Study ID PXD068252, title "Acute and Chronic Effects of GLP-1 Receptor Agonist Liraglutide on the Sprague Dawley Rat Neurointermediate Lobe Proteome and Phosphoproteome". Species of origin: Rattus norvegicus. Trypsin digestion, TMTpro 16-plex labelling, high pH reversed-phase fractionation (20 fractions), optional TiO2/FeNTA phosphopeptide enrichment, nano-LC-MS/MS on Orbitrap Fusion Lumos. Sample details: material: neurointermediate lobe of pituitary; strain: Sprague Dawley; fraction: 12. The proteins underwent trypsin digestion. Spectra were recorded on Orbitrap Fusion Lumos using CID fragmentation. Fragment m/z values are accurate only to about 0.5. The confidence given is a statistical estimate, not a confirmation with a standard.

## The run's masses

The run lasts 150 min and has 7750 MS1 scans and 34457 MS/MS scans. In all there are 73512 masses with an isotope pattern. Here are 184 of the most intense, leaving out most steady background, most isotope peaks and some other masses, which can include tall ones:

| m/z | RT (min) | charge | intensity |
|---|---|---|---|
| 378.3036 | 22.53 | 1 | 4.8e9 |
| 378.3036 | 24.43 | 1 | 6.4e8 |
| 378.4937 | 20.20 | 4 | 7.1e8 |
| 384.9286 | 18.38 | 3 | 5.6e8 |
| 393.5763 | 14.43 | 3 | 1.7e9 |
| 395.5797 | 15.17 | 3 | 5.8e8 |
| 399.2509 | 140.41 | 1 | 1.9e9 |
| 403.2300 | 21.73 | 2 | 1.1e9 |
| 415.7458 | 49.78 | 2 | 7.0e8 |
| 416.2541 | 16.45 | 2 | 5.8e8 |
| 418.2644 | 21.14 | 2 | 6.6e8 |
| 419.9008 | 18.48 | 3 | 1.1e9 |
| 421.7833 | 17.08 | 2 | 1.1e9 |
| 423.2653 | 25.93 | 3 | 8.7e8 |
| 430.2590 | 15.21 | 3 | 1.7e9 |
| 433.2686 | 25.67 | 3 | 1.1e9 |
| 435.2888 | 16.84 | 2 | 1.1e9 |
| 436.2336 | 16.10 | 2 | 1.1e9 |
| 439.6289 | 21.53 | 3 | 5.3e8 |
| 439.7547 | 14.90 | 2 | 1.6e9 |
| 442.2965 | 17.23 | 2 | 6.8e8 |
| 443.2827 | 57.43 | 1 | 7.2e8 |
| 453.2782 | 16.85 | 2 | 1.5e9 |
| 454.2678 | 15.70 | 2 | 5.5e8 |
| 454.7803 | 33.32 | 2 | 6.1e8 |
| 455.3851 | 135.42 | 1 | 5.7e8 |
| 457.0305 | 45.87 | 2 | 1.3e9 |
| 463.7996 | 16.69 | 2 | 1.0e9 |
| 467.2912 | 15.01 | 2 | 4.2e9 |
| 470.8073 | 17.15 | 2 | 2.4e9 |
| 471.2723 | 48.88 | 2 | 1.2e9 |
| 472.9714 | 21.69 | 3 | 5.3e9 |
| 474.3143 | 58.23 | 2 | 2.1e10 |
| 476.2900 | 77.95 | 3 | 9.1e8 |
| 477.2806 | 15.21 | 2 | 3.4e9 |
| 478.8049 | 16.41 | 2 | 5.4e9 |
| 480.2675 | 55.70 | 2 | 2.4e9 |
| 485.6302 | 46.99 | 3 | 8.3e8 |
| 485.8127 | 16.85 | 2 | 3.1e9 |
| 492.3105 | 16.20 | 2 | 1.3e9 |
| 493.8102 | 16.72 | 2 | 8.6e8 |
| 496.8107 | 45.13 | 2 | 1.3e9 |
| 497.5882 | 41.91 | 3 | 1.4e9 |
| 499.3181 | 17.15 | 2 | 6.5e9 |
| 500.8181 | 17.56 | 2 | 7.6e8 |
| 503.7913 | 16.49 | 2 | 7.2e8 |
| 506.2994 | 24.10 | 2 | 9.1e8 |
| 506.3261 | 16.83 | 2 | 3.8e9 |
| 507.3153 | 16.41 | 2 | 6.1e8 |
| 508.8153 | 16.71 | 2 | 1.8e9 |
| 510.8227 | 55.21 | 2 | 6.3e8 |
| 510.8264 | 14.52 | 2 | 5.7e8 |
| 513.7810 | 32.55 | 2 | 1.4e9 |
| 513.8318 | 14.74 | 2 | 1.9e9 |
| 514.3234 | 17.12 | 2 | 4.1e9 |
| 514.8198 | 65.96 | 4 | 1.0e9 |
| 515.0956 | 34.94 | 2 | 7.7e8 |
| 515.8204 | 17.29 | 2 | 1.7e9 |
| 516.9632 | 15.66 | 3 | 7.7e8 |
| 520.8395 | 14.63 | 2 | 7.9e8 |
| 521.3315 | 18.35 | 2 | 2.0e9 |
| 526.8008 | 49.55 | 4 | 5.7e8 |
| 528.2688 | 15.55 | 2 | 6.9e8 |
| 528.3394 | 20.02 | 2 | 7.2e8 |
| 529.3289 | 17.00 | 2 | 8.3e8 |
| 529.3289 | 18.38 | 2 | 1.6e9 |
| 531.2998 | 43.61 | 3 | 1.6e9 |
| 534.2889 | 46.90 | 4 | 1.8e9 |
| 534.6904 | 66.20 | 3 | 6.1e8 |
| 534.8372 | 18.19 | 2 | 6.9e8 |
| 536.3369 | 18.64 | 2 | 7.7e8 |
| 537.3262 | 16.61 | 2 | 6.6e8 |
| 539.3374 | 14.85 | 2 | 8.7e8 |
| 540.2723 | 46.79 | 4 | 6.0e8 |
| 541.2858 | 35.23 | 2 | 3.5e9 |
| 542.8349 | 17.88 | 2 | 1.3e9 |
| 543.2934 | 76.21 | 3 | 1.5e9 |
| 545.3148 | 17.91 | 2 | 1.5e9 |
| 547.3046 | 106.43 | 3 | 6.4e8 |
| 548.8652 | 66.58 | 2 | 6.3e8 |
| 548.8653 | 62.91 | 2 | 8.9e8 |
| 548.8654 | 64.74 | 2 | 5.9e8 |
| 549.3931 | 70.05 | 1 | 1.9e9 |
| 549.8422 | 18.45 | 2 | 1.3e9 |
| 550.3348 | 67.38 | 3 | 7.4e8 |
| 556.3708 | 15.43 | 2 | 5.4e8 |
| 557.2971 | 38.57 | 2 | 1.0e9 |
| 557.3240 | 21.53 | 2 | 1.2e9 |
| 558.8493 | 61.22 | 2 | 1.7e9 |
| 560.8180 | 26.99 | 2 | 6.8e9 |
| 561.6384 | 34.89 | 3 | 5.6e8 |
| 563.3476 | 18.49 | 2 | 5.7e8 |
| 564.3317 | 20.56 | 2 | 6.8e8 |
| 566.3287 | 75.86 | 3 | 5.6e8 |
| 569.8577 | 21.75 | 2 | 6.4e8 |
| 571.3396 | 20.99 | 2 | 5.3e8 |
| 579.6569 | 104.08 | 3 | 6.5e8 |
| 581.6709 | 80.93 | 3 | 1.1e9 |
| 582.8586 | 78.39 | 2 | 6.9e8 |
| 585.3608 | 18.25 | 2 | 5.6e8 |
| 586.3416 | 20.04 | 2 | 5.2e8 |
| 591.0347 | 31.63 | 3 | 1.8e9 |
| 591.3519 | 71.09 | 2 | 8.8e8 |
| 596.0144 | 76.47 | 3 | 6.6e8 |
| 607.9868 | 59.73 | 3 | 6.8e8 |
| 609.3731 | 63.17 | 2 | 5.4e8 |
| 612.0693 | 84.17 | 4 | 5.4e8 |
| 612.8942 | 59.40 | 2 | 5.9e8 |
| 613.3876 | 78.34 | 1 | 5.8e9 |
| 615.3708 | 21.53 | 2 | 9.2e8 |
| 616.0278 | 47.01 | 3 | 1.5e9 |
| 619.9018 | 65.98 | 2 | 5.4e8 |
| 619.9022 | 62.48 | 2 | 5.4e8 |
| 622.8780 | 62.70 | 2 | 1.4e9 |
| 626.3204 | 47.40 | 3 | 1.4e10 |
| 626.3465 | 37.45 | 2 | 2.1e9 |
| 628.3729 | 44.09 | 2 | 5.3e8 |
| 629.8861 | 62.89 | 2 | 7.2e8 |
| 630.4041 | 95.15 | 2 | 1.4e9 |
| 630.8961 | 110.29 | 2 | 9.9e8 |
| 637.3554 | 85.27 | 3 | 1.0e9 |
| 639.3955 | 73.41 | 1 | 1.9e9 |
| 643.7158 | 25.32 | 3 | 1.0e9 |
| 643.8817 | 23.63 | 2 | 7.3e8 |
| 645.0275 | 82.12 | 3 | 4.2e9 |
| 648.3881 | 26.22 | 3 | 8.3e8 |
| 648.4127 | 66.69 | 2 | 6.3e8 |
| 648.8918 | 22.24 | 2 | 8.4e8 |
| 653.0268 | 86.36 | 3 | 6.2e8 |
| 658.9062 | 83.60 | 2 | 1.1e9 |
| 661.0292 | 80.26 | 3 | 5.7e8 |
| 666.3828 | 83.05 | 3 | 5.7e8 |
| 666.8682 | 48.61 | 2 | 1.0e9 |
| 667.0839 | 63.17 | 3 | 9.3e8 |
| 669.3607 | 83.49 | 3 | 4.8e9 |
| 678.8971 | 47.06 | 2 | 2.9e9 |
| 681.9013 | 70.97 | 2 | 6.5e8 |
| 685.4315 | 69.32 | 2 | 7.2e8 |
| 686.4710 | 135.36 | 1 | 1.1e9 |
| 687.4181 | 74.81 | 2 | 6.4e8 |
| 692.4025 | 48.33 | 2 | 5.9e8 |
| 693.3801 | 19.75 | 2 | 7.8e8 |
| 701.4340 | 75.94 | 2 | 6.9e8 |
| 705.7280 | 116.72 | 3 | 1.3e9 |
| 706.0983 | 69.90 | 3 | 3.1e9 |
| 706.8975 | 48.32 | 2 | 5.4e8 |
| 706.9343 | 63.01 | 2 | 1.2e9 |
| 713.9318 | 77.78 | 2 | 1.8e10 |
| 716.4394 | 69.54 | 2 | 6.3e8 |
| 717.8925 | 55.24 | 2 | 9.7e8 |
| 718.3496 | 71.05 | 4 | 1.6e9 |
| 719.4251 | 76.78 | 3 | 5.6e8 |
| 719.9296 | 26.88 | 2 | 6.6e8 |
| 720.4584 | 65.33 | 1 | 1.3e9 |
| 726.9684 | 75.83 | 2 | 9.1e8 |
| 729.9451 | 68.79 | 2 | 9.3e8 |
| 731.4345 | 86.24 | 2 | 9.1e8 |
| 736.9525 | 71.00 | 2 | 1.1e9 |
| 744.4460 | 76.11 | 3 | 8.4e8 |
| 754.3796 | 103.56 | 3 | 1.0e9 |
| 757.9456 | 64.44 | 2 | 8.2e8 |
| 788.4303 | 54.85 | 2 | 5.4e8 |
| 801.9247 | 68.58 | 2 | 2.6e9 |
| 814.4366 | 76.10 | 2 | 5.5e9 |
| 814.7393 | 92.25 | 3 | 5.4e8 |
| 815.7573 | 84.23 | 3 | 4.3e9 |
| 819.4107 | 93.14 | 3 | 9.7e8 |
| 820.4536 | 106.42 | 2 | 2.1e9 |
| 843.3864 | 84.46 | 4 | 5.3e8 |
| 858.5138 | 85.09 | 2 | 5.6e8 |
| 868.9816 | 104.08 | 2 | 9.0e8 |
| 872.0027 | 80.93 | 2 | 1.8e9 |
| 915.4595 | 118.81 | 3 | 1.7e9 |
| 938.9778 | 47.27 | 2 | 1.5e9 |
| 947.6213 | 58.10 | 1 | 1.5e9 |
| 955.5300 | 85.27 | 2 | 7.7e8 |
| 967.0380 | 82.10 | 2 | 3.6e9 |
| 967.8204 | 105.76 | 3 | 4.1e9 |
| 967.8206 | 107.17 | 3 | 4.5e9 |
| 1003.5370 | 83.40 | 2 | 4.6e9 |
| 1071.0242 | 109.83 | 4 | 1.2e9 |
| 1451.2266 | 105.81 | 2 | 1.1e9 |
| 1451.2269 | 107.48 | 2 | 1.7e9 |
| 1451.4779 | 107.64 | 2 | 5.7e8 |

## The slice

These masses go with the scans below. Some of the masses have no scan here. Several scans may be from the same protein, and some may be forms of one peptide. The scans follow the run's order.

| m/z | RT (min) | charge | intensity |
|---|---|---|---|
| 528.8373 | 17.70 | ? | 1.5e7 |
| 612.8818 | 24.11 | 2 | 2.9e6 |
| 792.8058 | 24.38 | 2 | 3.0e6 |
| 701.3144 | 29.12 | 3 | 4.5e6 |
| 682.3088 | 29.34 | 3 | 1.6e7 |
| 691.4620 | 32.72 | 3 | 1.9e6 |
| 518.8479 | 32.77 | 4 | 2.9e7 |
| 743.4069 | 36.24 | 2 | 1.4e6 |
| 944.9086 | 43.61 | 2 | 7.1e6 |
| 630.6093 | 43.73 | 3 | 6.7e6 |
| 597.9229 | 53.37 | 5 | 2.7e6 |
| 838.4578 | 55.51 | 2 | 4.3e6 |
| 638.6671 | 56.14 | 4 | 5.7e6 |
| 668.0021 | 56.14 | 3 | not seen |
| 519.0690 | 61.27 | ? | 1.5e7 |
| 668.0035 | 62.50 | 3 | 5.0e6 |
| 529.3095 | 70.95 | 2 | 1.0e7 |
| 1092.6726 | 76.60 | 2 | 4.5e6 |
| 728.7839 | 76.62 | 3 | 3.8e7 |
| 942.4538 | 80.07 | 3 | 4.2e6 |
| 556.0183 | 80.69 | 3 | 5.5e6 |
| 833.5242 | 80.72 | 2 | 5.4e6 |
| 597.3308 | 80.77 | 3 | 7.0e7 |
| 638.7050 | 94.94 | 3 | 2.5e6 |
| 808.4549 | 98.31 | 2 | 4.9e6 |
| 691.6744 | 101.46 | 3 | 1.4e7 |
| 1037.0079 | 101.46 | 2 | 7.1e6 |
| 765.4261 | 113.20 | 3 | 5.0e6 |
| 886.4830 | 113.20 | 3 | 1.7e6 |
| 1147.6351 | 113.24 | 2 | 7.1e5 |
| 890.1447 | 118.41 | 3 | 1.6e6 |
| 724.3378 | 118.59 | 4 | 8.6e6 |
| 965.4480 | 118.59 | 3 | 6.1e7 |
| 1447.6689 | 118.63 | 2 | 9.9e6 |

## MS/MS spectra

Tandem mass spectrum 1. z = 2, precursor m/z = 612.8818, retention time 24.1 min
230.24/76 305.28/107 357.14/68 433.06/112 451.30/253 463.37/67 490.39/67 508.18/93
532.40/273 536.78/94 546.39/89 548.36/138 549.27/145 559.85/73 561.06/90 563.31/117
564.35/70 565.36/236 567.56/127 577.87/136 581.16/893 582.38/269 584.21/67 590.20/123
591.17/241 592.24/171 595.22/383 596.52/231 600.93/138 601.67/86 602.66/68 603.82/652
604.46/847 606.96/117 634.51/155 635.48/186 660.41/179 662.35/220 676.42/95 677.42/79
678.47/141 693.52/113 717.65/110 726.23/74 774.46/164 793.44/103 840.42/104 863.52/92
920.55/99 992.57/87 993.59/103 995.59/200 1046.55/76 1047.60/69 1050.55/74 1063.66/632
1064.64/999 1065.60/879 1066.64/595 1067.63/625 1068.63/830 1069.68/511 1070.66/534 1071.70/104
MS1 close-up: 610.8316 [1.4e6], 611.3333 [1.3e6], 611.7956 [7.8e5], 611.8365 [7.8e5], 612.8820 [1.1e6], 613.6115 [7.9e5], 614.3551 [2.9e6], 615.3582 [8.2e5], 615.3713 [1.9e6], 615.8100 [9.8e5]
Annotation: {"451.30": "y1", "565.36": "y3", "660.41": "b5", "774.46": "b7", "548.36": "y3-NH3", "603.82": "parent-H2O 2+"}
Candidate peptides:
1. (+304.21)-AGGLGGGK(+304.21): 90%

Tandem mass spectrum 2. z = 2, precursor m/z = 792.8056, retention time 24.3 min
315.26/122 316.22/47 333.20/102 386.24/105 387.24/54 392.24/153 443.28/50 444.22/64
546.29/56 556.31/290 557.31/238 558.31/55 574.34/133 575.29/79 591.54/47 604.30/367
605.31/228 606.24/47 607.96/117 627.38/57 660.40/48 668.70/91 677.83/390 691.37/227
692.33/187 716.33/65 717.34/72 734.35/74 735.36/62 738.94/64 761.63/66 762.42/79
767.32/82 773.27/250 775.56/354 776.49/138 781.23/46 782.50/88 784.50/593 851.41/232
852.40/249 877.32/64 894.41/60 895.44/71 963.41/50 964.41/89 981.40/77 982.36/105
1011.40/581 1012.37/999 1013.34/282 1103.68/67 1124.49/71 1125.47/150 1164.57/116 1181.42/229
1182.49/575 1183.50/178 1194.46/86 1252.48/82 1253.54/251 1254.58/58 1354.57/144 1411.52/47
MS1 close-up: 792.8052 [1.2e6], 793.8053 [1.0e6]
Annotation: {"392.24": "y3", "604.30": "y5", "691.37": "y6", "851.41": "y7", "1011.40": "y8", "1124.49": "y9", "1181.42": "y10", "591.54": "y10 2+", "1252.48": "y11", "333.20": "b3", "574.34": "b6", "734.35": "b7", "894.41": "b8", "981.40": "b9", "1164.57": "y10-NH3", "315.26": "b3-H2O", "386.24": "b4-H2O", "443.28": "b5-H2O", "444.22": "b5-NH3", "556.31": "b6-H2O", "716.33": "b7-H2O", "717.34": "b7-NH3", "877.32": "b8-NH3", "963.41": "b9-H2O", "546.29": "a6"}
Candidate peptides:
1. C(+57.02)ATAGIC(+57.02)C(+57.02)SPDGC(+57.02)R: 99%

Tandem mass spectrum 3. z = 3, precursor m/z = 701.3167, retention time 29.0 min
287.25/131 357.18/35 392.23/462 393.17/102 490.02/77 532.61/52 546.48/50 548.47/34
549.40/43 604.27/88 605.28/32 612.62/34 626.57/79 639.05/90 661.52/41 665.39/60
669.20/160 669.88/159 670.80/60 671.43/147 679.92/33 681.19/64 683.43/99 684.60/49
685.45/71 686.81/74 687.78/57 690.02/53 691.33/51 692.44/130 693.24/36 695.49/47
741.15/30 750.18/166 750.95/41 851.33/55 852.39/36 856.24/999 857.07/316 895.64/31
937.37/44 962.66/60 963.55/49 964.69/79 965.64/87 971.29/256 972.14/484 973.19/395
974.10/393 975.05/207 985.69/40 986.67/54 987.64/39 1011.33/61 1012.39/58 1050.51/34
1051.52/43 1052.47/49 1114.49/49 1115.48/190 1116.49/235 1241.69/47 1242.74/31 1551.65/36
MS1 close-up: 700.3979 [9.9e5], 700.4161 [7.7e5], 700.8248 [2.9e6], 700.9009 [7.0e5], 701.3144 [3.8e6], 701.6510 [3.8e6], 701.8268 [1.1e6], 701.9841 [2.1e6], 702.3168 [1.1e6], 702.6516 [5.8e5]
Compared with scan 2, this peptide measures about 517.33 Da heavier. The peaks in common include scan 2's y3, y5, y6, y7 and y8.
Annotation: {"392.23": "y3", "604.27": "y5", "691.33": "y6", "851.33": "y7", "1011.33": "y8", "546.48": "b8 2+", "750.18": "b11 2+", "856.24": "b13 2+", "964.69": "b15 2+", "695.49": "parent-H2O 3+", "393.17": "y3 iso1", "605.28": "y5 iso1", "852.39": "y7 iso1"}
Candidate peptides:
1. (+304.21)-GRC(+57.02)ATAGIC(+57.02)C(+57.02)SPDGC(+57.02)R: 80%
2. something unlisted: 20%

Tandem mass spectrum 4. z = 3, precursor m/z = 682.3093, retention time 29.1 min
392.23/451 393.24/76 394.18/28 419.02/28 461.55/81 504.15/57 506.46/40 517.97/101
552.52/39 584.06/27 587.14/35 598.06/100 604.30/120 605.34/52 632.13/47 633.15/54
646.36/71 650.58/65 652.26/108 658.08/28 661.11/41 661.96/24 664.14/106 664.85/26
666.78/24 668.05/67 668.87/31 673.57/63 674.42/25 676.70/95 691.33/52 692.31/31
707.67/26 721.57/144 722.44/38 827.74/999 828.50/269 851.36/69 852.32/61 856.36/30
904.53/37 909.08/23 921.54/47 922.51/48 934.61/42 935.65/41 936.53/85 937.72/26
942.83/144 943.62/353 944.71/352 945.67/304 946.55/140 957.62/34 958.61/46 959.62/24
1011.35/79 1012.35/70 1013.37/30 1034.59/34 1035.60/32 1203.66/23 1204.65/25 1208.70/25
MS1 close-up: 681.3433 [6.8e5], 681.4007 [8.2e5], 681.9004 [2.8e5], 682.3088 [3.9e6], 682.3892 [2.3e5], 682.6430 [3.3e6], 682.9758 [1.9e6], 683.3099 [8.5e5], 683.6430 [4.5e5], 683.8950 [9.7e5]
Against scan 2, the neutral mass is about 460.31 Da heavier. The peaks in common include scan 2's y3, y5, y6, y7 and y8. Shifted by that mass: that scan's b6 to 1034.59 (b7 here).
Annotation: {"392.23": "y3", "604.30": "y5", "691.33": "y6", "851.36": "y7", "1011.35": "y8", "921.54": "b6", "1034.59": "b7", "517.97": "b7 2+", "598.06": "b8 2+", "721.57": "b10 2+", "827.74": "b12 2+", "904.53": "b6-NH3", "461.55": "b6 2+ or b1", "676.70": "parent-H2O 3+", "393.24": "y3 iso1", "605.34": "y5 iso1"}
Candidate peptides:
1. (+304.21)-RC(+57.02)ATAGIC(+57.02)C(+57.02)SPDGC(+57.02)R: 99%

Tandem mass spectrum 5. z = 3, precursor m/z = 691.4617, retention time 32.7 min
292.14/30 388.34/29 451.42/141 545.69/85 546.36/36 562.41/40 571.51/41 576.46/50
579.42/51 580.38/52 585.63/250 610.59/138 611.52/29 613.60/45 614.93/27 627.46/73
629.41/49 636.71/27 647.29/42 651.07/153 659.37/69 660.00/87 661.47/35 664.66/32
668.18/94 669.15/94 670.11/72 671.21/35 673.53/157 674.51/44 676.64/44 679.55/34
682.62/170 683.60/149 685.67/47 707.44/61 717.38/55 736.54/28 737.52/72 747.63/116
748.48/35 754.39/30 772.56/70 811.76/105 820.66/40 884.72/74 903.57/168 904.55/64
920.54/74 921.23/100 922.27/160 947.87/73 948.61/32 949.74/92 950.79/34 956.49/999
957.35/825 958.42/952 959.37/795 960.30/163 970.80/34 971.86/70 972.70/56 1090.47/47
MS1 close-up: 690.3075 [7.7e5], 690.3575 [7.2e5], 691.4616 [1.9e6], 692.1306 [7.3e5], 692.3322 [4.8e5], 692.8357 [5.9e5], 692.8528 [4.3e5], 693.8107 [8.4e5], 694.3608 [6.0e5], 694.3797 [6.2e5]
Annotation: {"451.42": "y1", "579.42": "y2", "707.44": "y3", "903.57": "y5", "737.52": "b1", "585.63": "b2 2+", "747.63": "b5 2+", "811.76": "b6 2+", "904.55": "y5 iso1"}
Candidate peptides:
1. (+304.21)-K(+304.21)K(+304.21)PVQQK(+304.21): 90%

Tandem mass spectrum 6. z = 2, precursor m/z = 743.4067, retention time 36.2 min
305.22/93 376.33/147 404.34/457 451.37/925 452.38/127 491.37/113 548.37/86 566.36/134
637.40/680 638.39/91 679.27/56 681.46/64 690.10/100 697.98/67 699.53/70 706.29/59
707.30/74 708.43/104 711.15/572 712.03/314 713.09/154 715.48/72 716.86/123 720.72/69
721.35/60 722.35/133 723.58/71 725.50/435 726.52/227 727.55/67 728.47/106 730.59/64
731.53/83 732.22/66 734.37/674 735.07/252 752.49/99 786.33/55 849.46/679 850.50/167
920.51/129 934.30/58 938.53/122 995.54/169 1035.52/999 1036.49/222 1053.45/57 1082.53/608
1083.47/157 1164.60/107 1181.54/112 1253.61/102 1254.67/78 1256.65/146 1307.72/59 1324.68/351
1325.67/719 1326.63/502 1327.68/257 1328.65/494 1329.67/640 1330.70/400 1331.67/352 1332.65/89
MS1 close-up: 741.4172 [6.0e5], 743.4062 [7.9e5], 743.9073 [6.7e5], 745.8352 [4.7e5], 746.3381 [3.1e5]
Annotation: {"451.37": "y1", "566.36": "y2", "637.40": "y3", "752.49": "y4", "938.53": "y6", "995.54": "y7", "1082.53": "y8", "404.34": "b1", "491.37": "b2", "548.37": "b3", "849.46": "b6", "920.51": "b7", "1035.52": "b8", "376.33": "a1", "452.38": "y1 iso1", "638.39": "y3 iso1", "850.50": "b6 iso1", "1036.49": "b8 iso1", "1083.47": "y8 iso1"}
Candidate peptides:
1. (+304.21)-VSGGEDADK(+304.21): 99%

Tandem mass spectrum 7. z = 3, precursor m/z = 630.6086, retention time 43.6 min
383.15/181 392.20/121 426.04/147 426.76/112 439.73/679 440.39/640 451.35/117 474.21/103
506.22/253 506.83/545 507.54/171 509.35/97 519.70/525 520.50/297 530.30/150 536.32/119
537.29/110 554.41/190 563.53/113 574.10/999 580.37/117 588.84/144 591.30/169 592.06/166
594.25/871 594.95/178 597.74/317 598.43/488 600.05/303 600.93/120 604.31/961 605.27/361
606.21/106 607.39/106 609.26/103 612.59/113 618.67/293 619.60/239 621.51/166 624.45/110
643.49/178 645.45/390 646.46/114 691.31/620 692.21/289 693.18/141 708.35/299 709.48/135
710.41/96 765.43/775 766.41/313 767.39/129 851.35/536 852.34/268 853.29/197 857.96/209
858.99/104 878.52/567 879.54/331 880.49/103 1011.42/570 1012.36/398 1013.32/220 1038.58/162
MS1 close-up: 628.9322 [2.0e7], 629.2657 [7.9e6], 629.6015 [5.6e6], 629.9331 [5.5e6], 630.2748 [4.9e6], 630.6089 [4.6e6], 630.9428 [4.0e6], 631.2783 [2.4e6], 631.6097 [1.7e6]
Annotation: {"392.20": "y3", "604.31": "y5", "691.31": "y6", "851.35": "y7", "1011.42": "y8", "506.22": "y8 2+", "536.32": "b2", "708.35": "b4", "765.43": "b5", "878.52": "b6", "1038.58": "b7", "519.70": "b7 2+", "600.05": "b8 2+", "643.49": "b9 2+", "857.96": "b13 2+", "624.45": "parent-H2O 3+", "605.27": "y5 iso1", "692.21": "y6 iso1", "709.48": "b4 iso1", "766.41": "b5 iso1", "852.34": "y7 iso1", "879.54": "b6 iso1", "1012.36": "y8 iso1"}
Candidate peptides:
1. (+304.21)-C(+57.02)ATAGIC(+57.02)C(+57.02)SPDGC(+57.02)R selected as M+1: 99%

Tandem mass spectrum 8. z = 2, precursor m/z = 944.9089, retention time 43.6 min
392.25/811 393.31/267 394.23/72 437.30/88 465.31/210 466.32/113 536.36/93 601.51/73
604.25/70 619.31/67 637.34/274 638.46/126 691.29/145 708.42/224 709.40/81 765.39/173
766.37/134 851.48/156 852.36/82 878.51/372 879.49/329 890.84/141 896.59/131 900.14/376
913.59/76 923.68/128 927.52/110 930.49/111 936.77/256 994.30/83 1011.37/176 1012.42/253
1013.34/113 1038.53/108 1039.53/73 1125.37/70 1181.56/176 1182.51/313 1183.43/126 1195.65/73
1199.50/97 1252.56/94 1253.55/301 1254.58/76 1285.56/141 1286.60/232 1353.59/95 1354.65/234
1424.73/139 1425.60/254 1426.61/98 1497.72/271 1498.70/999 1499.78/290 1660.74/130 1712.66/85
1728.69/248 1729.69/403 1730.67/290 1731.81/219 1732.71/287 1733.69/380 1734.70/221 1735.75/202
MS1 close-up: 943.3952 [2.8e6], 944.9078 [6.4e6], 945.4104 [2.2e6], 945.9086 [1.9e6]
Compared with scan 2, the neutral mass is about 304.21 Da heavier. Recurring here: that scan's y3, y5, y6, y7, y8, y10 and y11. Shifted by that mass: that scan's b3 to 637.34, b6 to 878.51, b7 to 1038.53, b9 to 1285.56.
Annotation: {"392.25": "y3", "604.25": "y5", "691.29": "y6", "851.48": "y7", "1011.37": "y8", "1181.56": "y10", "1252.56": "y11", "1353.59": "y12", "1424.73": "y13", "465.31": "b1", "536.36": "b2", "637.34": "b3", "708.42": "b4", "765.39": "b5", "878.51": "b6", "1038.53": "b7", "1285.56": "b9", "1497.72": "b11", "619.31": "b3-H2O", "437.30": "a1", "1354.65": "a10", "393.31": "y3 iso1", "638.46": "b3 iso1", "709.40": "b4 iso1", "852.36": "y7 iso1", "1039.53": "b7 iso1"}
Candidate peptides:
1. (+304.21)-C(+57.02)ATAGIC(+57.02)C(+57.02)SPDGC(+57.02)R: 99%

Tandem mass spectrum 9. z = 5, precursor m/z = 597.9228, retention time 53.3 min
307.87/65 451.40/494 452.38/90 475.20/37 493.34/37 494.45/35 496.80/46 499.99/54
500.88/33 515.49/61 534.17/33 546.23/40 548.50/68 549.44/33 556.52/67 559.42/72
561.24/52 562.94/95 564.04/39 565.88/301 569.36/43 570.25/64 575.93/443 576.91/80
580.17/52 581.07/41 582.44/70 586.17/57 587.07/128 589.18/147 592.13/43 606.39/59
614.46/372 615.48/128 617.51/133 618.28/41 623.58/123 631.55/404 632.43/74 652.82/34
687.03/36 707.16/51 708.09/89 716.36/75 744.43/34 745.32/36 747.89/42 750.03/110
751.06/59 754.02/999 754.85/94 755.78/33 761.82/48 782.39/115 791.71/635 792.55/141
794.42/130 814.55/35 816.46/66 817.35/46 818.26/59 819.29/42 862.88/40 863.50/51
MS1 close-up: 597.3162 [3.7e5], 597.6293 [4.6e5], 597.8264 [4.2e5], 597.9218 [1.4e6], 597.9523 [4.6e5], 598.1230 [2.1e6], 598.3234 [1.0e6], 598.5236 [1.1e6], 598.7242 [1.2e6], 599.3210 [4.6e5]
Annotation: {"451.40": "y1", "614.46": "y2", "750.03": "y10 2+", "575.93": "y12 3+", "794.42": "y17 3+", "493.34": "b2", "606.39": "b3", "562.94": "b7 2+", "631.55": "b8 2+", "754.02": "b17 3+", "791.71": "b18 3+", "452.38": "y1 iso1", "615.48": "y2 iso1"}
Candidate peptides:
1. (+304.21)-TSLPHFHHPETTRPDSNIYK(+304.21): 99%

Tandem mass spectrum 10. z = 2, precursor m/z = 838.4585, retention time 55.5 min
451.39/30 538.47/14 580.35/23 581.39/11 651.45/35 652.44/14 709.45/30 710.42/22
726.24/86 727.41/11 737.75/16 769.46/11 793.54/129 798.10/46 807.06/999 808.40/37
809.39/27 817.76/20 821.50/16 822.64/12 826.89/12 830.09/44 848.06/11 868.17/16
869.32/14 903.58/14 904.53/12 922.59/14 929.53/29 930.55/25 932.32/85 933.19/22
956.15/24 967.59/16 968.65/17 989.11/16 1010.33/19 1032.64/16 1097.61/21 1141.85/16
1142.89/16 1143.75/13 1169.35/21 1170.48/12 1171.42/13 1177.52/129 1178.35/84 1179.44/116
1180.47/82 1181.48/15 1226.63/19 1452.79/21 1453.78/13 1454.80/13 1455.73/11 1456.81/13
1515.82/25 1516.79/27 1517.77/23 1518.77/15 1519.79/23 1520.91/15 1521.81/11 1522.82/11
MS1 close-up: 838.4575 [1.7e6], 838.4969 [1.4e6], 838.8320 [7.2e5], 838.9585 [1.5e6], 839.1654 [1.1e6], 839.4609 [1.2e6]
Annotation: {"451.39": "y1", "580.35": "y2", "709.45": "y3", "808.40": "y4", "581.39": "y2 iso1"}
Candidate peptides:
1. (+304.21)-SM(+15.99)SELVEEK(+304.21): 90%

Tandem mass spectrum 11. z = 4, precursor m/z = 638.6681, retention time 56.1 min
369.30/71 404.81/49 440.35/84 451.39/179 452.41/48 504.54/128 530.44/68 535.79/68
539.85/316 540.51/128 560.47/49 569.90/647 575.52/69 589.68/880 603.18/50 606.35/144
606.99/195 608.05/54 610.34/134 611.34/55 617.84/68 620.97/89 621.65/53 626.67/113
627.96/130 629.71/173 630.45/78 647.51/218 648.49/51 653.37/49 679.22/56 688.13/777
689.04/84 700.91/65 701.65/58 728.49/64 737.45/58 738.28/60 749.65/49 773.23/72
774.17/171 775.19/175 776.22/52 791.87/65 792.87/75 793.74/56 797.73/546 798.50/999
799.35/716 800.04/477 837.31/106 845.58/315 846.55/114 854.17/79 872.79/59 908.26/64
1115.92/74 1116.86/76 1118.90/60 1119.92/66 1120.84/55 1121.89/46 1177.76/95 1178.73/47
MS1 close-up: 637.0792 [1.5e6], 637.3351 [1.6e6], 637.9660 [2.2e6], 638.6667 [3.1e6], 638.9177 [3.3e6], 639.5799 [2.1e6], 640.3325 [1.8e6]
Annotation: {"451.39": "y1", "647.51": "y3", "845.58": "y5", "688.13": "y7 2+", "773.23": "y9 2+", "837.31": "y11 2+", "872.79": "y12 2+", "908.26": "y13 2+", "440.35": "b3 2+", "504.54": "b5 2+", "1177.76": "b7", "589.68": "b7 2+", "854.17": "b9 2+", "569.90": "b9 3+", "539.85": "b6 2+ or y10 3+", "452.41": "y1 iso1", "648.49": "y3 iso1", "846.55": "y5 iso1", "1178.73": "b7 iso1"}
Candidate peptides:
1. (+304.21)-K(+304.21)AAGAAVPK(+304.21)PTPVK(+304.21): 99%

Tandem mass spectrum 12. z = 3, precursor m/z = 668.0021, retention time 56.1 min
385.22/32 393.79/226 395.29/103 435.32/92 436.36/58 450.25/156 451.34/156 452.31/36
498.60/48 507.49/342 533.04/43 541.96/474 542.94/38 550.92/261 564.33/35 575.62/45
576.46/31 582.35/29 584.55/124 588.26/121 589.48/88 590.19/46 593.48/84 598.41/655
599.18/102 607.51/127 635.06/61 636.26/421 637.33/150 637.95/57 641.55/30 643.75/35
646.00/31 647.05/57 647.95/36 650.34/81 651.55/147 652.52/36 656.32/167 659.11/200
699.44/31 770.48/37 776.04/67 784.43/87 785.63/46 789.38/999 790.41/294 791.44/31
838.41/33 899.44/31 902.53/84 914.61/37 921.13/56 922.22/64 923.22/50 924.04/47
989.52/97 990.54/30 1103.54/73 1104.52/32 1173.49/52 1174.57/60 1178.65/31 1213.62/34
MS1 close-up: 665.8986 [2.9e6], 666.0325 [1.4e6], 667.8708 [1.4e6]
Annotation: {"435.32": "y3", "564.33": "y4", "789.38": "y6", "395.29": "y6 2+", "902.53": "y7", "989.52": "y8", "1103.54": "y9", "393.79": "b4 2+", "899.44": "b5", "450.25": "b5 2+", "507.49": "b6 2+", "550.92": "b7 2+", "1213.62": "b8", "607.51": "b8 2+", "656.32": "b9 2+", "784.43": "b11 2+", "914.61": "b13 2+", "541.96": "b7-H2O 2+", "598.41": "b8-H2O 2+", "790.41": "y6 iso1", "990.54": "y8 iso1", "1104.52": "y9 iso1"}
Candidate peptides:
1. (+304.21)-N(+0.98)HNDLNSLPQEPYR: 55%
2. (+304.21)-NHN(+0.98)DLNSLPQEPYR: 45%
These differ only in where the modification sits.

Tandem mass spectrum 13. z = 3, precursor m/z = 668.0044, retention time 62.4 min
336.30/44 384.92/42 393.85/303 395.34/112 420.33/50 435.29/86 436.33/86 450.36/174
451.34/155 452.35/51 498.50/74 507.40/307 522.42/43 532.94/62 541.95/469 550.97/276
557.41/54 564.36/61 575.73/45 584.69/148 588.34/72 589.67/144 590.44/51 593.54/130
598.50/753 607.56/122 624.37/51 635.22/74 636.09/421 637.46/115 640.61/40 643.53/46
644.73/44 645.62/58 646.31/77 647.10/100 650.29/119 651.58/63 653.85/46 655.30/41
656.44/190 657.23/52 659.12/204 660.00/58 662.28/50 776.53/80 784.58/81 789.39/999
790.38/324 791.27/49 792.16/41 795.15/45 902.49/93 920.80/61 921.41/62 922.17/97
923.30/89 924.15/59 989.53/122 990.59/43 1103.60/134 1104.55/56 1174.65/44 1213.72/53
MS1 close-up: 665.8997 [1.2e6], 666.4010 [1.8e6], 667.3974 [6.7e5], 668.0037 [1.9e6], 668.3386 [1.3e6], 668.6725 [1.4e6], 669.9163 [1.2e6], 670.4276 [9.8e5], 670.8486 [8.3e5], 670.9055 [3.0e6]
Annotation: {"435.29": "y3", "564.36": "y4", "789.39": "y6", "395.34": "y6 2+", "902.49": "y7", "989.53": "y8", "1103.60": "y9", "420.33": "b1", "557.41": "b2", "336.30": "b3 2+", "393.85": "b4 2+", "450.36": "b5 2+", "507.40": "b6 2+", "550.97": "b7 2+", "1213.72": "b8", "607.56": "b8 2+", "784.58": "b11 2+", "541.95": "b7-H2O 2+", "598.50": "b8-H2O 2+", "647.10": "b9-H2O 2+", "790.38": "y6 iso1", "990.59": "y8 iso1", "1104.55": "y9 iso1"}
Candidate peptides:
1. (+304.21)-N(+0.98)HNDLNSLPQEPYR: 90%
2. (+304.21)-NHN(+0.98)DLNSLPQEPYR: 10%
These differ only in where the modification sits.

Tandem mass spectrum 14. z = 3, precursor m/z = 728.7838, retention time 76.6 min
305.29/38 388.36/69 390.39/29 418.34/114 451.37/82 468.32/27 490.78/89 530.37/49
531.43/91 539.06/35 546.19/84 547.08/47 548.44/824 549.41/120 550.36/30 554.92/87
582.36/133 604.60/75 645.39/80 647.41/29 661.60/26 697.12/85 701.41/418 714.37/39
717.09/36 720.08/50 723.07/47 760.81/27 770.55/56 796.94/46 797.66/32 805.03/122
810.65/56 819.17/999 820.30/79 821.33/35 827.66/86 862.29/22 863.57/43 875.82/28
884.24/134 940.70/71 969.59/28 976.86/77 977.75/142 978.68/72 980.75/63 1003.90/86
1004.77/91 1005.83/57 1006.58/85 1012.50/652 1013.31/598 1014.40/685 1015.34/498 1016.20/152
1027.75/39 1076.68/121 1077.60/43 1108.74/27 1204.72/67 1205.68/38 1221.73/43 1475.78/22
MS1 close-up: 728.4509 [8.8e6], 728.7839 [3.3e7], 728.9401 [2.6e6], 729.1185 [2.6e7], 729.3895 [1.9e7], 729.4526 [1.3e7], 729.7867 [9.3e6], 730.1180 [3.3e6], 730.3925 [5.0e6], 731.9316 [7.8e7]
Annotation: {"451.37": "y1", "548.44": "y2", "980.75": "y3", "490.78": "y3 2+", "1108.74": "y4", "554.92": "y4 2+", "604.60": "y5 2+", "661.60": "y6 2+", "770.55": "y8 2+", "827.66": "y9 2+", "884.24": "y10 2+", "418.34": "b1", "531.43": "b2", "645.39": "b3", "863.57": "b5", "977.75": "b6", "1076.68": "b7", "539.06": "b7 2+", "1204.72": "b8", "819.17": "b9 2+", "390.39": "a1", "549.41": "y2 iso1", "978.68": "b6 iso1", "1077.60": "b7 iso1", "1205.68": "b8 iso1"}
Candidate peptides:
1. (+304.21)-LINSMNVQK(+304.21)PK(+304.21): 99%

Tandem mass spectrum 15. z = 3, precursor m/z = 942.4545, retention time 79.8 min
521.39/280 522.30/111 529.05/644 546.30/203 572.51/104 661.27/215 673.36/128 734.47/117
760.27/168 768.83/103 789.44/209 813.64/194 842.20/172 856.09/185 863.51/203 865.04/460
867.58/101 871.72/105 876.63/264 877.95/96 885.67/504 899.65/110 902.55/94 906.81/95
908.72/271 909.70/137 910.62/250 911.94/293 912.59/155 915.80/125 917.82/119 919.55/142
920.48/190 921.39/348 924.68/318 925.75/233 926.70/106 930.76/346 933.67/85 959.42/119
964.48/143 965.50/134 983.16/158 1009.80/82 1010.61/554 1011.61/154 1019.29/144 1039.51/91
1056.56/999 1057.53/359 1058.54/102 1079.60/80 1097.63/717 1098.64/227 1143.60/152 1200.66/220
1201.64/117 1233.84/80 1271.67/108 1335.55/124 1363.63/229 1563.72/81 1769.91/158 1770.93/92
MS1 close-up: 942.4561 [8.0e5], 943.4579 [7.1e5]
Annotation: {"546.30": "y5", "661.27": "y6", "789.44": "y7", "902.55": "y8", "959.42": "y9", "1056.56": "y10", "529.05": "y10 2+", "1143.60": "y11", "572.51": "y11 2+", "1200.66": "y12", "1271.67": "y13", "865.04": "y18 2+", "908.72": "y19 2+", "734.47": "b4", "863.51": "b5", "1010.61": "b6", "1097.63": "b7", "813.64": "b13 2+", "842.20": "b14 2+", "1769.91": "b15", "885.67": "b15 2+", "1019.29": "b18 2+", "1233.84": "b22 2+", "1039.51": "y10-NH3", "856.09": "y18-H2O 2+", "1079.60": "b7-H2O", "876.63": "b15-H2O 2+", "1011.61": "b6 iso1", "1057.53": "y10 iso1", "1098.64": "b7 iso1", "1201.64": "y12 iso1", "1770.93": "b15 iso1"}
Candidate peptides:
1. (+304.21)-LQSTEFSPSGSEAGSPGLQN(+0.98)GEGQR: 95%

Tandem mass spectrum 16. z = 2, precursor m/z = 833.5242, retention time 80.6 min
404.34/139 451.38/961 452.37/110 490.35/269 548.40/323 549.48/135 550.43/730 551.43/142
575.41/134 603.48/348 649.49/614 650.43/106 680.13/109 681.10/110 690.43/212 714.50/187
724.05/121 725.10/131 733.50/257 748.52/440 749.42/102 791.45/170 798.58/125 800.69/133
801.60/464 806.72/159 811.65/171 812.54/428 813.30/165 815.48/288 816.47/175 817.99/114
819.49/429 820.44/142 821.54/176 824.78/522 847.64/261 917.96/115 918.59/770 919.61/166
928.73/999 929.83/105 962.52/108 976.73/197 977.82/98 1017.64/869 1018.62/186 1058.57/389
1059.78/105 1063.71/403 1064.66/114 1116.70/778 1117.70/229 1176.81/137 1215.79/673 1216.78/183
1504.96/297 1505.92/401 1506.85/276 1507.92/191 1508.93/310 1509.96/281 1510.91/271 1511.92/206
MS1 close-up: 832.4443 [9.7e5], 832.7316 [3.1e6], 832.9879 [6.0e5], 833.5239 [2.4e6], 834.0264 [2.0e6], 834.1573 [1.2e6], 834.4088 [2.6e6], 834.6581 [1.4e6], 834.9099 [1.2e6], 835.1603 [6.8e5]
Annotation: {"451.38": "y1", "550.43": "y2", "649.49": "y3", "748.52": "y4", "847.64": "y5", "976.73": "y6", "1063.71": "y7", "1176.81": "y8", "490.35": "b2", "603.48": "b3", "690.43": "b4", "819.49": "b5", "918.59": "b6", "1017.64": "b7", "1116.70": "b8", "1215.79": "b9", "575.41": "a3", "824.78": "parent-H2O 2+", "452.37": "y1 iso1", "551.43": "y2 iso1", "650.43": "y3 iso1", "749.42": "y4 iso1", "820.44": "b5 iso1", "919.61": "b6 iso1", "977.82": "y6 iso1", "1018.62": "b7 iso1", "1064.66": "y7 iso1", "1117.70": "b8 iso1", "1216.78": "b9 iso1"}
Candidate peptides:
1. (+304.21)-GQISEVVVVK(+304.21): 99%

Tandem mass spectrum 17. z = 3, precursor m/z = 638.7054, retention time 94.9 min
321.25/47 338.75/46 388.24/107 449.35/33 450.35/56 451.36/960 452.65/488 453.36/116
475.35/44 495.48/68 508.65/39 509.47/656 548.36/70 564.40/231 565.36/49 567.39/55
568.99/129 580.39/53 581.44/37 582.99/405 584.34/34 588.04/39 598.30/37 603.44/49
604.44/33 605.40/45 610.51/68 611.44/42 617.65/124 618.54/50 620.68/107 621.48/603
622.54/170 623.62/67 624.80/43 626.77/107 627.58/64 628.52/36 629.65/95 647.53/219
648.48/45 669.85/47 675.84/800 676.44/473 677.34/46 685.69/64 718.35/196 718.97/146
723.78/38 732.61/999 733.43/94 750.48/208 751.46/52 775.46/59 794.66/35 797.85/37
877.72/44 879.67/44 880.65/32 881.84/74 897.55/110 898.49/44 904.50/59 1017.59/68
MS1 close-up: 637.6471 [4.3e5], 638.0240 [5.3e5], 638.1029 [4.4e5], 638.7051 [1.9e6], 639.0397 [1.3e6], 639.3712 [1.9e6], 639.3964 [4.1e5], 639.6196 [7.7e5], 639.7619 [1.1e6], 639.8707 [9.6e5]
Annotation: {"451.36": "y1", "564.40": "y2", "621.48": "y3", "750.48": "y4", "897.55": "y5", "449.35": "y5 2+", "605.40": "b2", "676.44": "b3", "338.75": "b3 2+", "775.46": "b4", "388.24": "b4 2+", "904.50": "b5", "452.65": "b5 2+", "1017.59": "b6", "509.47": "b6 2+", "582.99": "b7 2+", "647.53": "b8 2+", "675.84": "b9 2+", "732.61": "b10 2+", "603.44": "y3-H2O", "565.36": "y2 iso1", "622.54": "y3 iso1", "677.34": "b3 iso1", "751.46": "y4 iso1", "898.49": "y5 iso1"}
Candidate peptides:
1. (+304.21)-HYAVELFEGLK(+304.21): 99%

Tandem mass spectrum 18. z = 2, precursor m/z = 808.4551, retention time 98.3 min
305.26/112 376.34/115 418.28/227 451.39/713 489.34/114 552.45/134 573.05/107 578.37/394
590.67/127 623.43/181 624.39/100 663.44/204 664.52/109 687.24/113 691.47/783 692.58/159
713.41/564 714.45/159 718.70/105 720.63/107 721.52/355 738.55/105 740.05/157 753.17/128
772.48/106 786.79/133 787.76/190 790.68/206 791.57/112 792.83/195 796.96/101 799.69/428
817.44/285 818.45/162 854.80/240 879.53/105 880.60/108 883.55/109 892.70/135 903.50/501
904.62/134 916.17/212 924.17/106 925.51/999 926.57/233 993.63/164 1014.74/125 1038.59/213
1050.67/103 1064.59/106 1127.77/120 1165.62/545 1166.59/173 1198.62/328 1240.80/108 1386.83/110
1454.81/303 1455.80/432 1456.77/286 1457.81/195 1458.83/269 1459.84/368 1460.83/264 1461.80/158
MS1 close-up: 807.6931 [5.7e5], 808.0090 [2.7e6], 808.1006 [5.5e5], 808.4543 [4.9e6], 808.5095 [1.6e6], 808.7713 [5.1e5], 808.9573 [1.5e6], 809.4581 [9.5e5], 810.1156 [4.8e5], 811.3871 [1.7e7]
Annotation: {"451.39": "y1", "713.41": "y3", "925.51": "y5", "1038.59": "y6", "1198.62": "y7", "418.28": "b1", "578.37": "b2", "691.47": "b3", "903.50": "b5", "1050.67": "b6", "1165.62": "b7", "663.44": "a3", "799.69": "parent-H2O 2+", "692.58": "b3 iso1", "714.45": "y3 iso1", "904.62": "b5 iso1", "926.57": "y5 iso1", "1166.59": "b7 iso1"}
Candidate peptides:
1. (+304.21)-LC(+57.02)LPDFDK(+304.21): 99%

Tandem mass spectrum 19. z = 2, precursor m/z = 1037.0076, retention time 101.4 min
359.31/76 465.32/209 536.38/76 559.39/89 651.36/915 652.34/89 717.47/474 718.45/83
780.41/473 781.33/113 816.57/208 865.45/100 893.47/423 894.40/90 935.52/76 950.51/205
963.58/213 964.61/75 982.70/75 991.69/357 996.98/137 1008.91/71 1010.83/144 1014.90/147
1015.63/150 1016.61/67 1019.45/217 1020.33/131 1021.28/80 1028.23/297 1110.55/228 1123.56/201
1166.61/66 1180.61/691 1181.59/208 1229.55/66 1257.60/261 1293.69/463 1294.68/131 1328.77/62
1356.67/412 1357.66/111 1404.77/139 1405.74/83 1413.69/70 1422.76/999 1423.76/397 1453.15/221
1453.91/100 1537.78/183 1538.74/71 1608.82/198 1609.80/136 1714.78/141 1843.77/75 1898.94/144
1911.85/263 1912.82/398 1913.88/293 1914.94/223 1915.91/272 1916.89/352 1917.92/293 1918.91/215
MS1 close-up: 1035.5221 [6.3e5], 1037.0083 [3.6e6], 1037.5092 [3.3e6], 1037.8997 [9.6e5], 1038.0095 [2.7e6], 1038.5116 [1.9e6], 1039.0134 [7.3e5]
Annotation: {"359.31": "y3", "559.39": "y5", "717.47": "y7", "816.57": "y8", "963.58": "y9", "1123.56": "y10", "1180.61": "y11", "1293.69": "y12", "1422.76": "y13", "1537.78": "y14", "1608.82": "y15", "465.32": "b1", "536.38": "b2", "651.36": "b3", "780.41": "b4", "893.47": "b5", "950.51": "b6", "1110.55": "b7", "1257.60": "b8", "1356.67": "b9", "1413.69": "b10", "1714.78": "b13", "1898.94": "b15", "1404.77": "y13-H2O", "865.45": "a5", "1229.55": "a8", "1328.77": "a9", "1028.23": "parent-H2O 2+", "652.34": "b3 iso1", "718.45": "y7 iso1", "781.33": "b4 iso1", "894.40": "b5 iso1", "964.61": "y9 iso1", "1181.59": "y11 iso1", "1294.68": "y12 iso1", "1357.66": "b9 iso1", "1423.76": "y13 iso1", "1538.74": "y14 iso1", "1609.80": "y15 iso1"}
Candidate peptides:
1. (+304.21)-C(+57.02)ADELGC(+57.02)FVGTAEALR: 99%

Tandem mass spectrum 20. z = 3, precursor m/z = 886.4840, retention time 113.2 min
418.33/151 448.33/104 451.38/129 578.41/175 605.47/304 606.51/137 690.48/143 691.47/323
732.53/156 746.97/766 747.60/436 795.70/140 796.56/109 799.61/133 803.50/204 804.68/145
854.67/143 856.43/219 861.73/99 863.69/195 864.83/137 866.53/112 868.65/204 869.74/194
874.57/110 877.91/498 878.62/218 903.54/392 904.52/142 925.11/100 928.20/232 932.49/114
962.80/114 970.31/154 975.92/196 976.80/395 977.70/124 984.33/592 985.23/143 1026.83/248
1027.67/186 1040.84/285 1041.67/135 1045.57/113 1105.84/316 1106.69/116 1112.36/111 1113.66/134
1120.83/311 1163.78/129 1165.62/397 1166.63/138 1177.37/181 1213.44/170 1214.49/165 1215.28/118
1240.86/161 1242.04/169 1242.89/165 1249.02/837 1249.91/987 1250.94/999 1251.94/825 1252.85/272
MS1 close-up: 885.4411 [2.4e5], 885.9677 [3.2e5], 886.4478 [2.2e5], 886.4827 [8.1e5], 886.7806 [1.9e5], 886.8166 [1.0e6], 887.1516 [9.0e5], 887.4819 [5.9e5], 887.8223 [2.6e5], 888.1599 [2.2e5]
Against scan 18, this peptide measures about 1041.53 Da heavier. The peaks in common include that scan's b1, b2, b3, b5 and b7.
Annotation: {"448.33": "y3", "690.48": "y5", "803.50": "y6", "932.49": "y7", "746.97": "y9 2+", "877.91": "y11 2+", "984.33": "y13 2+", "1040.84": "y14 2+", "1120.83": "y15 2+", "418.33": "b1", "578.41": "b2", "691.47": "b3", "903.54": "b5", "1165.62": "b7", "799.61": "b8 2+", "863.69": "b9 2+", "928.20": "b10 2+", "1105.84": "b13 2+", "854.67": "b9-H2O 2+", "904.52": "b5 iso1", "1166.63": "b7 iso1"}
Candidate peptides:
1. (+304.21)-LC(+57.02)LPDFDK(+304.21)QELLEC(+57.02)IR: 99%

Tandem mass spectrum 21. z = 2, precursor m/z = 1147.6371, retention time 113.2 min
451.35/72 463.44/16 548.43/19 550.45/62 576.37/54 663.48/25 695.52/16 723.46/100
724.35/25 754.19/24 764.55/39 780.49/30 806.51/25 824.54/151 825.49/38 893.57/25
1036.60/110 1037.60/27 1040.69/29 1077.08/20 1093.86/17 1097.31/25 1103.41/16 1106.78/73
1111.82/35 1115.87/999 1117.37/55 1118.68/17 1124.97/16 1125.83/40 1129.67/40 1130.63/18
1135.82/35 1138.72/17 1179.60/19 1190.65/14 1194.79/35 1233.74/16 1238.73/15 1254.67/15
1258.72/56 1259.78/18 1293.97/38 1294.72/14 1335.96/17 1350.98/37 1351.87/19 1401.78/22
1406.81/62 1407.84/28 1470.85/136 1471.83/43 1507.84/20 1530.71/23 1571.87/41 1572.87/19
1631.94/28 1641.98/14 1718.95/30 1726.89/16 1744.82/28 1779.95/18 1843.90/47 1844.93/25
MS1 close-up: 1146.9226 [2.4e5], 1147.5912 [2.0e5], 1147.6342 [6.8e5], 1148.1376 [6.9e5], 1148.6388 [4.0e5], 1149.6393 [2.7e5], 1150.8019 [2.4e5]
Annotation: {"451.35": "y1", "550.45": "y2", "663.48": "y3", "764.55": "y4", "1040.69": "y6", "1111.82": "y7", "1258.72": "y8", "1470.85": "y10", "1571.87": "y11", "1718.95": "y12", "576.37": "b3", "723.46": "b4", "824.54": "b5", "1036.60": "b7", "1254.67": "b9", "1401.78": "b10", "1530.71": "b11", "1631.94": "b12", "1744.82": "b13", "1843.90": "b14", "806.51": "b5-H2O", "1726.89": "b13-H2O", "548.43": "a3", "724.35": "b4 iso1", "825.49": "b5 iso1", "1037.60": "b7 iso1", "1259.78": "y8 iso1", "1471.83": "y10 iso1", "1572.87": "y11 iso1", "1844.93": "b14 iso1"}
Candidate peptides:
1. (+304.21)-TGLFTPDM(+15.99)AFETIVK(+304.21): 99%

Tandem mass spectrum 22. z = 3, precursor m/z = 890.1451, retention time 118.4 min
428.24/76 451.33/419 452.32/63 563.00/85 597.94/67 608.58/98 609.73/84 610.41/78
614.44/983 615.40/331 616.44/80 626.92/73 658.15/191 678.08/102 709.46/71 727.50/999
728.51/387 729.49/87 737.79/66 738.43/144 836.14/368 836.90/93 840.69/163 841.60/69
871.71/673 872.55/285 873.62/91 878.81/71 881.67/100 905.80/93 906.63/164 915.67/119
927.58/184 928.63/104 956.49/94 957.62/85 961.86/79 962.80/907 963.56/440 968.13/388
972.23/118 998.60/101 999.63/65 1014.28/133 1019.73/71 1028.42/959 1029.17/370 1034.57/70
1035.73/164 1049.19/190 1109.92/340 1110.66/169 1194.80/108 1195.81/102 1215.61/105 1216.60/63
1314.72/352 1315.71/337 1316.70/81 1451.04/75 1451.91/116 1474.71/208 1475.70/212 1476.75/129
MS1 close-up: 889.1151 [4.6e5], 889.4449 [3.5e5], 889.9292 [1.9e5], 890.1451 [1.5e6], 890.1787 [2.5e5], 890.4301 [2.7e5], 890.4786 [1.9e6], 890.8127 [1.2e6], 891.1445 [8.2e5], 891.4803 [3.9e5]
Annotation: {"451.33": "y1", "614.44": "y2", "840.69": "y4", "927.58": "y5", "998.60": "y6", "1194.80": "y8", "597.94": "y8 2+", "678.08": "y9 2+", "956.49": "b7", "1215.61": "b9", "608.58": "b9 2+", "1314.72": "b10", "658.15": "b10 2+", "1474.71": "b11", "737.79": "b11 2+", "836.14": "b13 2+", "871.71": "b14 2+", "1028.42": "b17 2+", "1109.92": "b18 2+", "1034.57": "y17-H2O 2+", "962.80": "b16-H2O 2+ or y15-H2O 2+", "452.32": "y1 iso1", "615.40": "y2 iso1", "841.60": "y4 iso1", "928.63": "y5 iso1", "999.63": "y6 iso1", "1195.81": "y8 iso1", "1216.60": "b9 iso1", "1315.71": "b10 iso1", "1475.70": "b11 iso1"}
Candidate peptides:
1. (+304.21)-MFGSGTAC(+57.02)VVC(+57.02)PVASILYK(+304.21): 99%

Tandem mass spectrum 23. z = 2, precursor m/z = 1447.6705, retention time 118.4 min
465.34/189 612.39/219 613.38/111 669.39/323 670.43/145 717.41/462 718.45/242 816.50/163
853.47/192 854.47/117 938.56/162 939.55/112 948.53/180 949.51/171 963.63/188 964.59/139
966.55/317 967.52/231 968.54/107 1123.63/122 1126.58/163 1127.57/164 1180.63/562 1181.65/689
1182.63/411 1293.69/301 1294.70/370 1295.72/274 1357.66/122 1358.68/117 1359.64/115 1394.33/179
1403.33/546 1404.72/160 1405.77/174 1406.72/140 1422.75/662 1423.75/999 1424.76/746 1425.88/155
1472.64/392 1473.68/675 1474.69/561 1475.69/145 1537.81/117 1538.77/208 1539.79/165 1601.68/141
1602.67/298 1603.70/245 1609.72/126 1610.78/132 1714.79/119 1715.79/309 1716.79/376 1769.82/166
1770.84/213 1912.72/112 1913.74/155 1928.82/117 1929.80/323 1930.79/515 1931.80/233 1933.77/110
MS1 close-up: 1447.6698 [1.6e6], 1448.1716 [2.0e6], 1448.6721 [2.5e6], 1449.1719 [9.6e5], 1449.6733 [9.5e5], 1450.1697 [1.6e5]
Relative to scan 19, the neutral mass is about 821.33 Da heavier. Recurring here: that scan's y7, y8, y9, y10, y11, y12, y13 and y14. Shifted by that mass: that scan's b2 to 1357.66 (b9 here), b3 to 1472.64 (b10 here), b4 to 1601.68 (b11 here), b5 to 1714.79 (b12 here).
Annotation: {"717.41": "y7", "816.50": "y8", "963.63": "y9", "1123.63": "y10", "1180.63": "y11", "1293.69": "y12", "1422.75": "y13", "1537.81": "y14", "1928.82": "y17", "465.34": "b1", "612.39": "b2", "669.39": "b3", "853.47": "b5", "966.55": "b6", "1126.58": "b7", "1357.66": "b9", "1472.64": "b10", "1601.68": "b11", "1714.79": "b12", "1404.72": "y13-H2O", "1405.77": "y13-NH3", "948.53": "b6-H2O", "1913.74": "b14-H2O", "938.56": "a6", "613.38": "b2 iso1", "670.43": "b3 iso1", "718.45": "y7 iso1", "854.47": "b5 iso1", "964.59": "y9 iso1", "967.52": "b6 iso1", "1358.68": "b9 iso1", "1406.72": "y13-NH3 iso1"}
Candidate peptides:
1. (+304.21)-C(+57.02)FGPSIC(+57.02)C(+57.02)ADELGC(+57.02)FVGTAEALR: 99%

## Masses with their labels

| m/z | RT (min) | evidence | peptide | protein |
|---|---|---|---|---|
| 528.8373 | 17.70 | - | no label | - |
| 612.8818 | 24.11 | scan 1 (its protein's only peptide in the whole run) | (+304.21)-AGGLGGGK(+304.21) | Fbxw9 (rests on one peptide) |
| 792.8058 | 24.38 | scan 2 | C(+57.02)ATAGIC(+57.02)C(+57.02)SPDGC(+57.02)R | Oxt |
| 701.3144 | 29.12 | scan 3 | (+304.21)-GRC(+57.02)ATAGIC(+57.02)C(+57.02)SPDGC(+57.02)R (uncertain) | Oxt, if the peptide is right |
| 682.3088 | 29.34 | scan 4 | (+304.21)-RC(+57.02)ATAGIC(+57.02)C(+57.02)SPDGC(+57.02)R | Oxt |
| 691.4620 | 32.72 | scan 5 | (+304.21)-K(+304.21)K(+304.21)PVQQK(+304.21) | Nolc1 |
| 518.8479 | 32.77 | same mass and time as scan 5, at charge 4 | (+304.21)-K(+304.21)K(+304.21)PVQQK(+304.21) | Nolc1 |
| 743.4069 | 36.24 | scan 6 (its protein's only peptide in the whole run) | (+304.21)-VSGGEDADK(+304.21) | Zfp609 (rests on one peptide) |
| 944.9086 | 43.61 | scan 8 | (+304.21)-C(+57.02)ATAGIC(+57.02)C(+57.02)SPDGC(+57.02)R | Oxt |
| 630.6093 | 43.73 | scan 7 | (+304.21)-C(+57.02)ATAGIC(+57.02)C(+57.02)SPDGC(+57.02)R selected as M+1 | Oxt |
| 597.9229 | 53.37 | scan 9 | (+304.21)-TSLPHFHHPETTRPDSNIYK(+304.21) | Dmtn |
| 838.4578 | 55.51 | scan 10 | (+304.21)-SM(+15.99)SELVEEK(+304.21) | a variant or close relative of Sphkap |
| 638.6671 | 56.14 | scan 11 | (+304.21)-K(+304.21)AAGAAVPK(+304.21)PTPVK(+304.21) | Nolc1 |
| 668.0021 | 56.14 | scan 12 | (+304.21)-N(+0.98)HNDLNSLPQEPYR (site uncertain) | Gaa |
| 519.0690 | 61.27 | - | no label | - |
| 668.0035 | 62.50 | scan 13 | (+304.21)-N(+0.98)HNDLNSLPQEPYR (site uncertain) | Gaa |
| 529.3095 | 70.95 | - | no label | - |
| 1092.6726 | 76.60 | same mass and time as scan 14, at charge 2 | (+304.21)-LINSMNVQK(+304.21)PK(+304.21) | Sphkap |
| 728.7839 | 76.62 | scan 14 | (+304.21)-LINSMNVQK(+304.21)PK(+304.21) | Sphkap |
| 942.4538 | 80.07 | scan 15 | (+304.21)-LQSTEFSPSGSEAGSPGLQN(+0.98)GEGQR | Dmtn |
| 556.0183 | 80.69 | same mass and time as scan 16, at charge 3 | (+304.21)-GQISEVVVVK(+304.21) | Cirbp |
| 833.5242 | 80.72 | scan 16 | (+304.21)-GQISEVVVVK(+304.21) | Cirbp |
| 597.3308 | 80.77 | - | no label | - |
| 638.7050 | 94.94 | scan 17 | (+304.21)-HYAVELFEGLK(+304.21) | Bcat1 |
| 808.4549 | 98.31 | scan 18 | (+304.21)-LC(+57.02)LPDFDK(+304.21) | Bcat2 |
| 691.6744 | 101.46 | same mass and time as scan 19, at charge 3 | (+304.21)-C(+57.02)ADELGC(+57.02)FVGTAEALR | Oxt |
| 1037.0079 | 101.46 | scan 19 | (+304.21)-C(+57.02)ADELGC(+57.02)FVGTAEALR | Oxt |
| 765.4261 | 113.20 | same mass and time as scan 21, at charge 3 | (+304.21)-TGLFTPDM(+15.99)AFETIVK(+304.21) | a variant or close relative of Dnm1 |
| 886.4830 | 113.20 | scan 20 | (+304.21)-LC(+57.02)LPDFDK(+304.21)QELLEC(+57.02)IR | Bcat2 |
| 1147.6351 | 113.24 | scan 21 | (+304.21)-TGLFTPDM(+15.99)AFETIVK(+304.21) | a variant or close relative of Dnm1 |
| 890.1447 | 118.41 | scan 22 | (+304.21)-MFGSGTAC(+57.02)VVC(+57.02)PVASILYK(+304.21) | Bcat1 |
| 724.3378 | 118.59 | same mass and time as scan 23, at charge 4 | (+304.21)-C(+57.02)FGPSIC(+57.02)C(+57.02)ADELGC(+57.02)FVGTAEALR | Oxt |
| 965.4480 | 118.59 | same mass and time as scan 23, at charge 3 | (+304.21)-C(+57.02)FGPSIC(+57.02)C(+57.02)ADELGC(+57.02)FVGTAEALR | Oxt |
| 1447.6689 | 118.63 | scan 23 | (+304.21)-C(+57.02)FGPSIC(+57.02)C(+57.02)ADELGC(+57.02)FVGTAEALR | Oxt |

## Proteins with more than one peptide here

- Scans 2, 4, 7, 8, 19 and 23: 4 peptides of Oxytocin-neurophysin 1 (Oxt, P01179). These scans cover residues 52-74 and 97-111 of its 125 residues. Scan 3 may belong here too.
- Scans 5 and 11: 2 peptides of Nucleolar and coiled-body phosphoprotein 1 (Nolc1, P41777). These scans cover residues 145-151 and 502-515 of its 704 residues.
- Scans 9 and 15: 2 peptides of Dematin actin binding protein (Dmtn, A0A8I6AT61). These scans cover residues 123-142 and 301-325 of its 405 residues.
- Scans 10 and 14: 2 peptides of A-kinase anchor protein SPHKAP (Sphkap, P0C6C0) or of its close relatives.
- Scans 17 and 22: 2 peptides of Branched-chain-amino-acid aminotransferase, cytosolic (Bcat1, P54690). These scans cover residues 114-124 and 353-371 of its 411 residues.
- Scans 18 and 20: 2 peptides of Branched-chain-amino-acid aminotransferase, mitochondrial (Bcat2, O35854). These scans cover residues 135-150 of its 393 residues.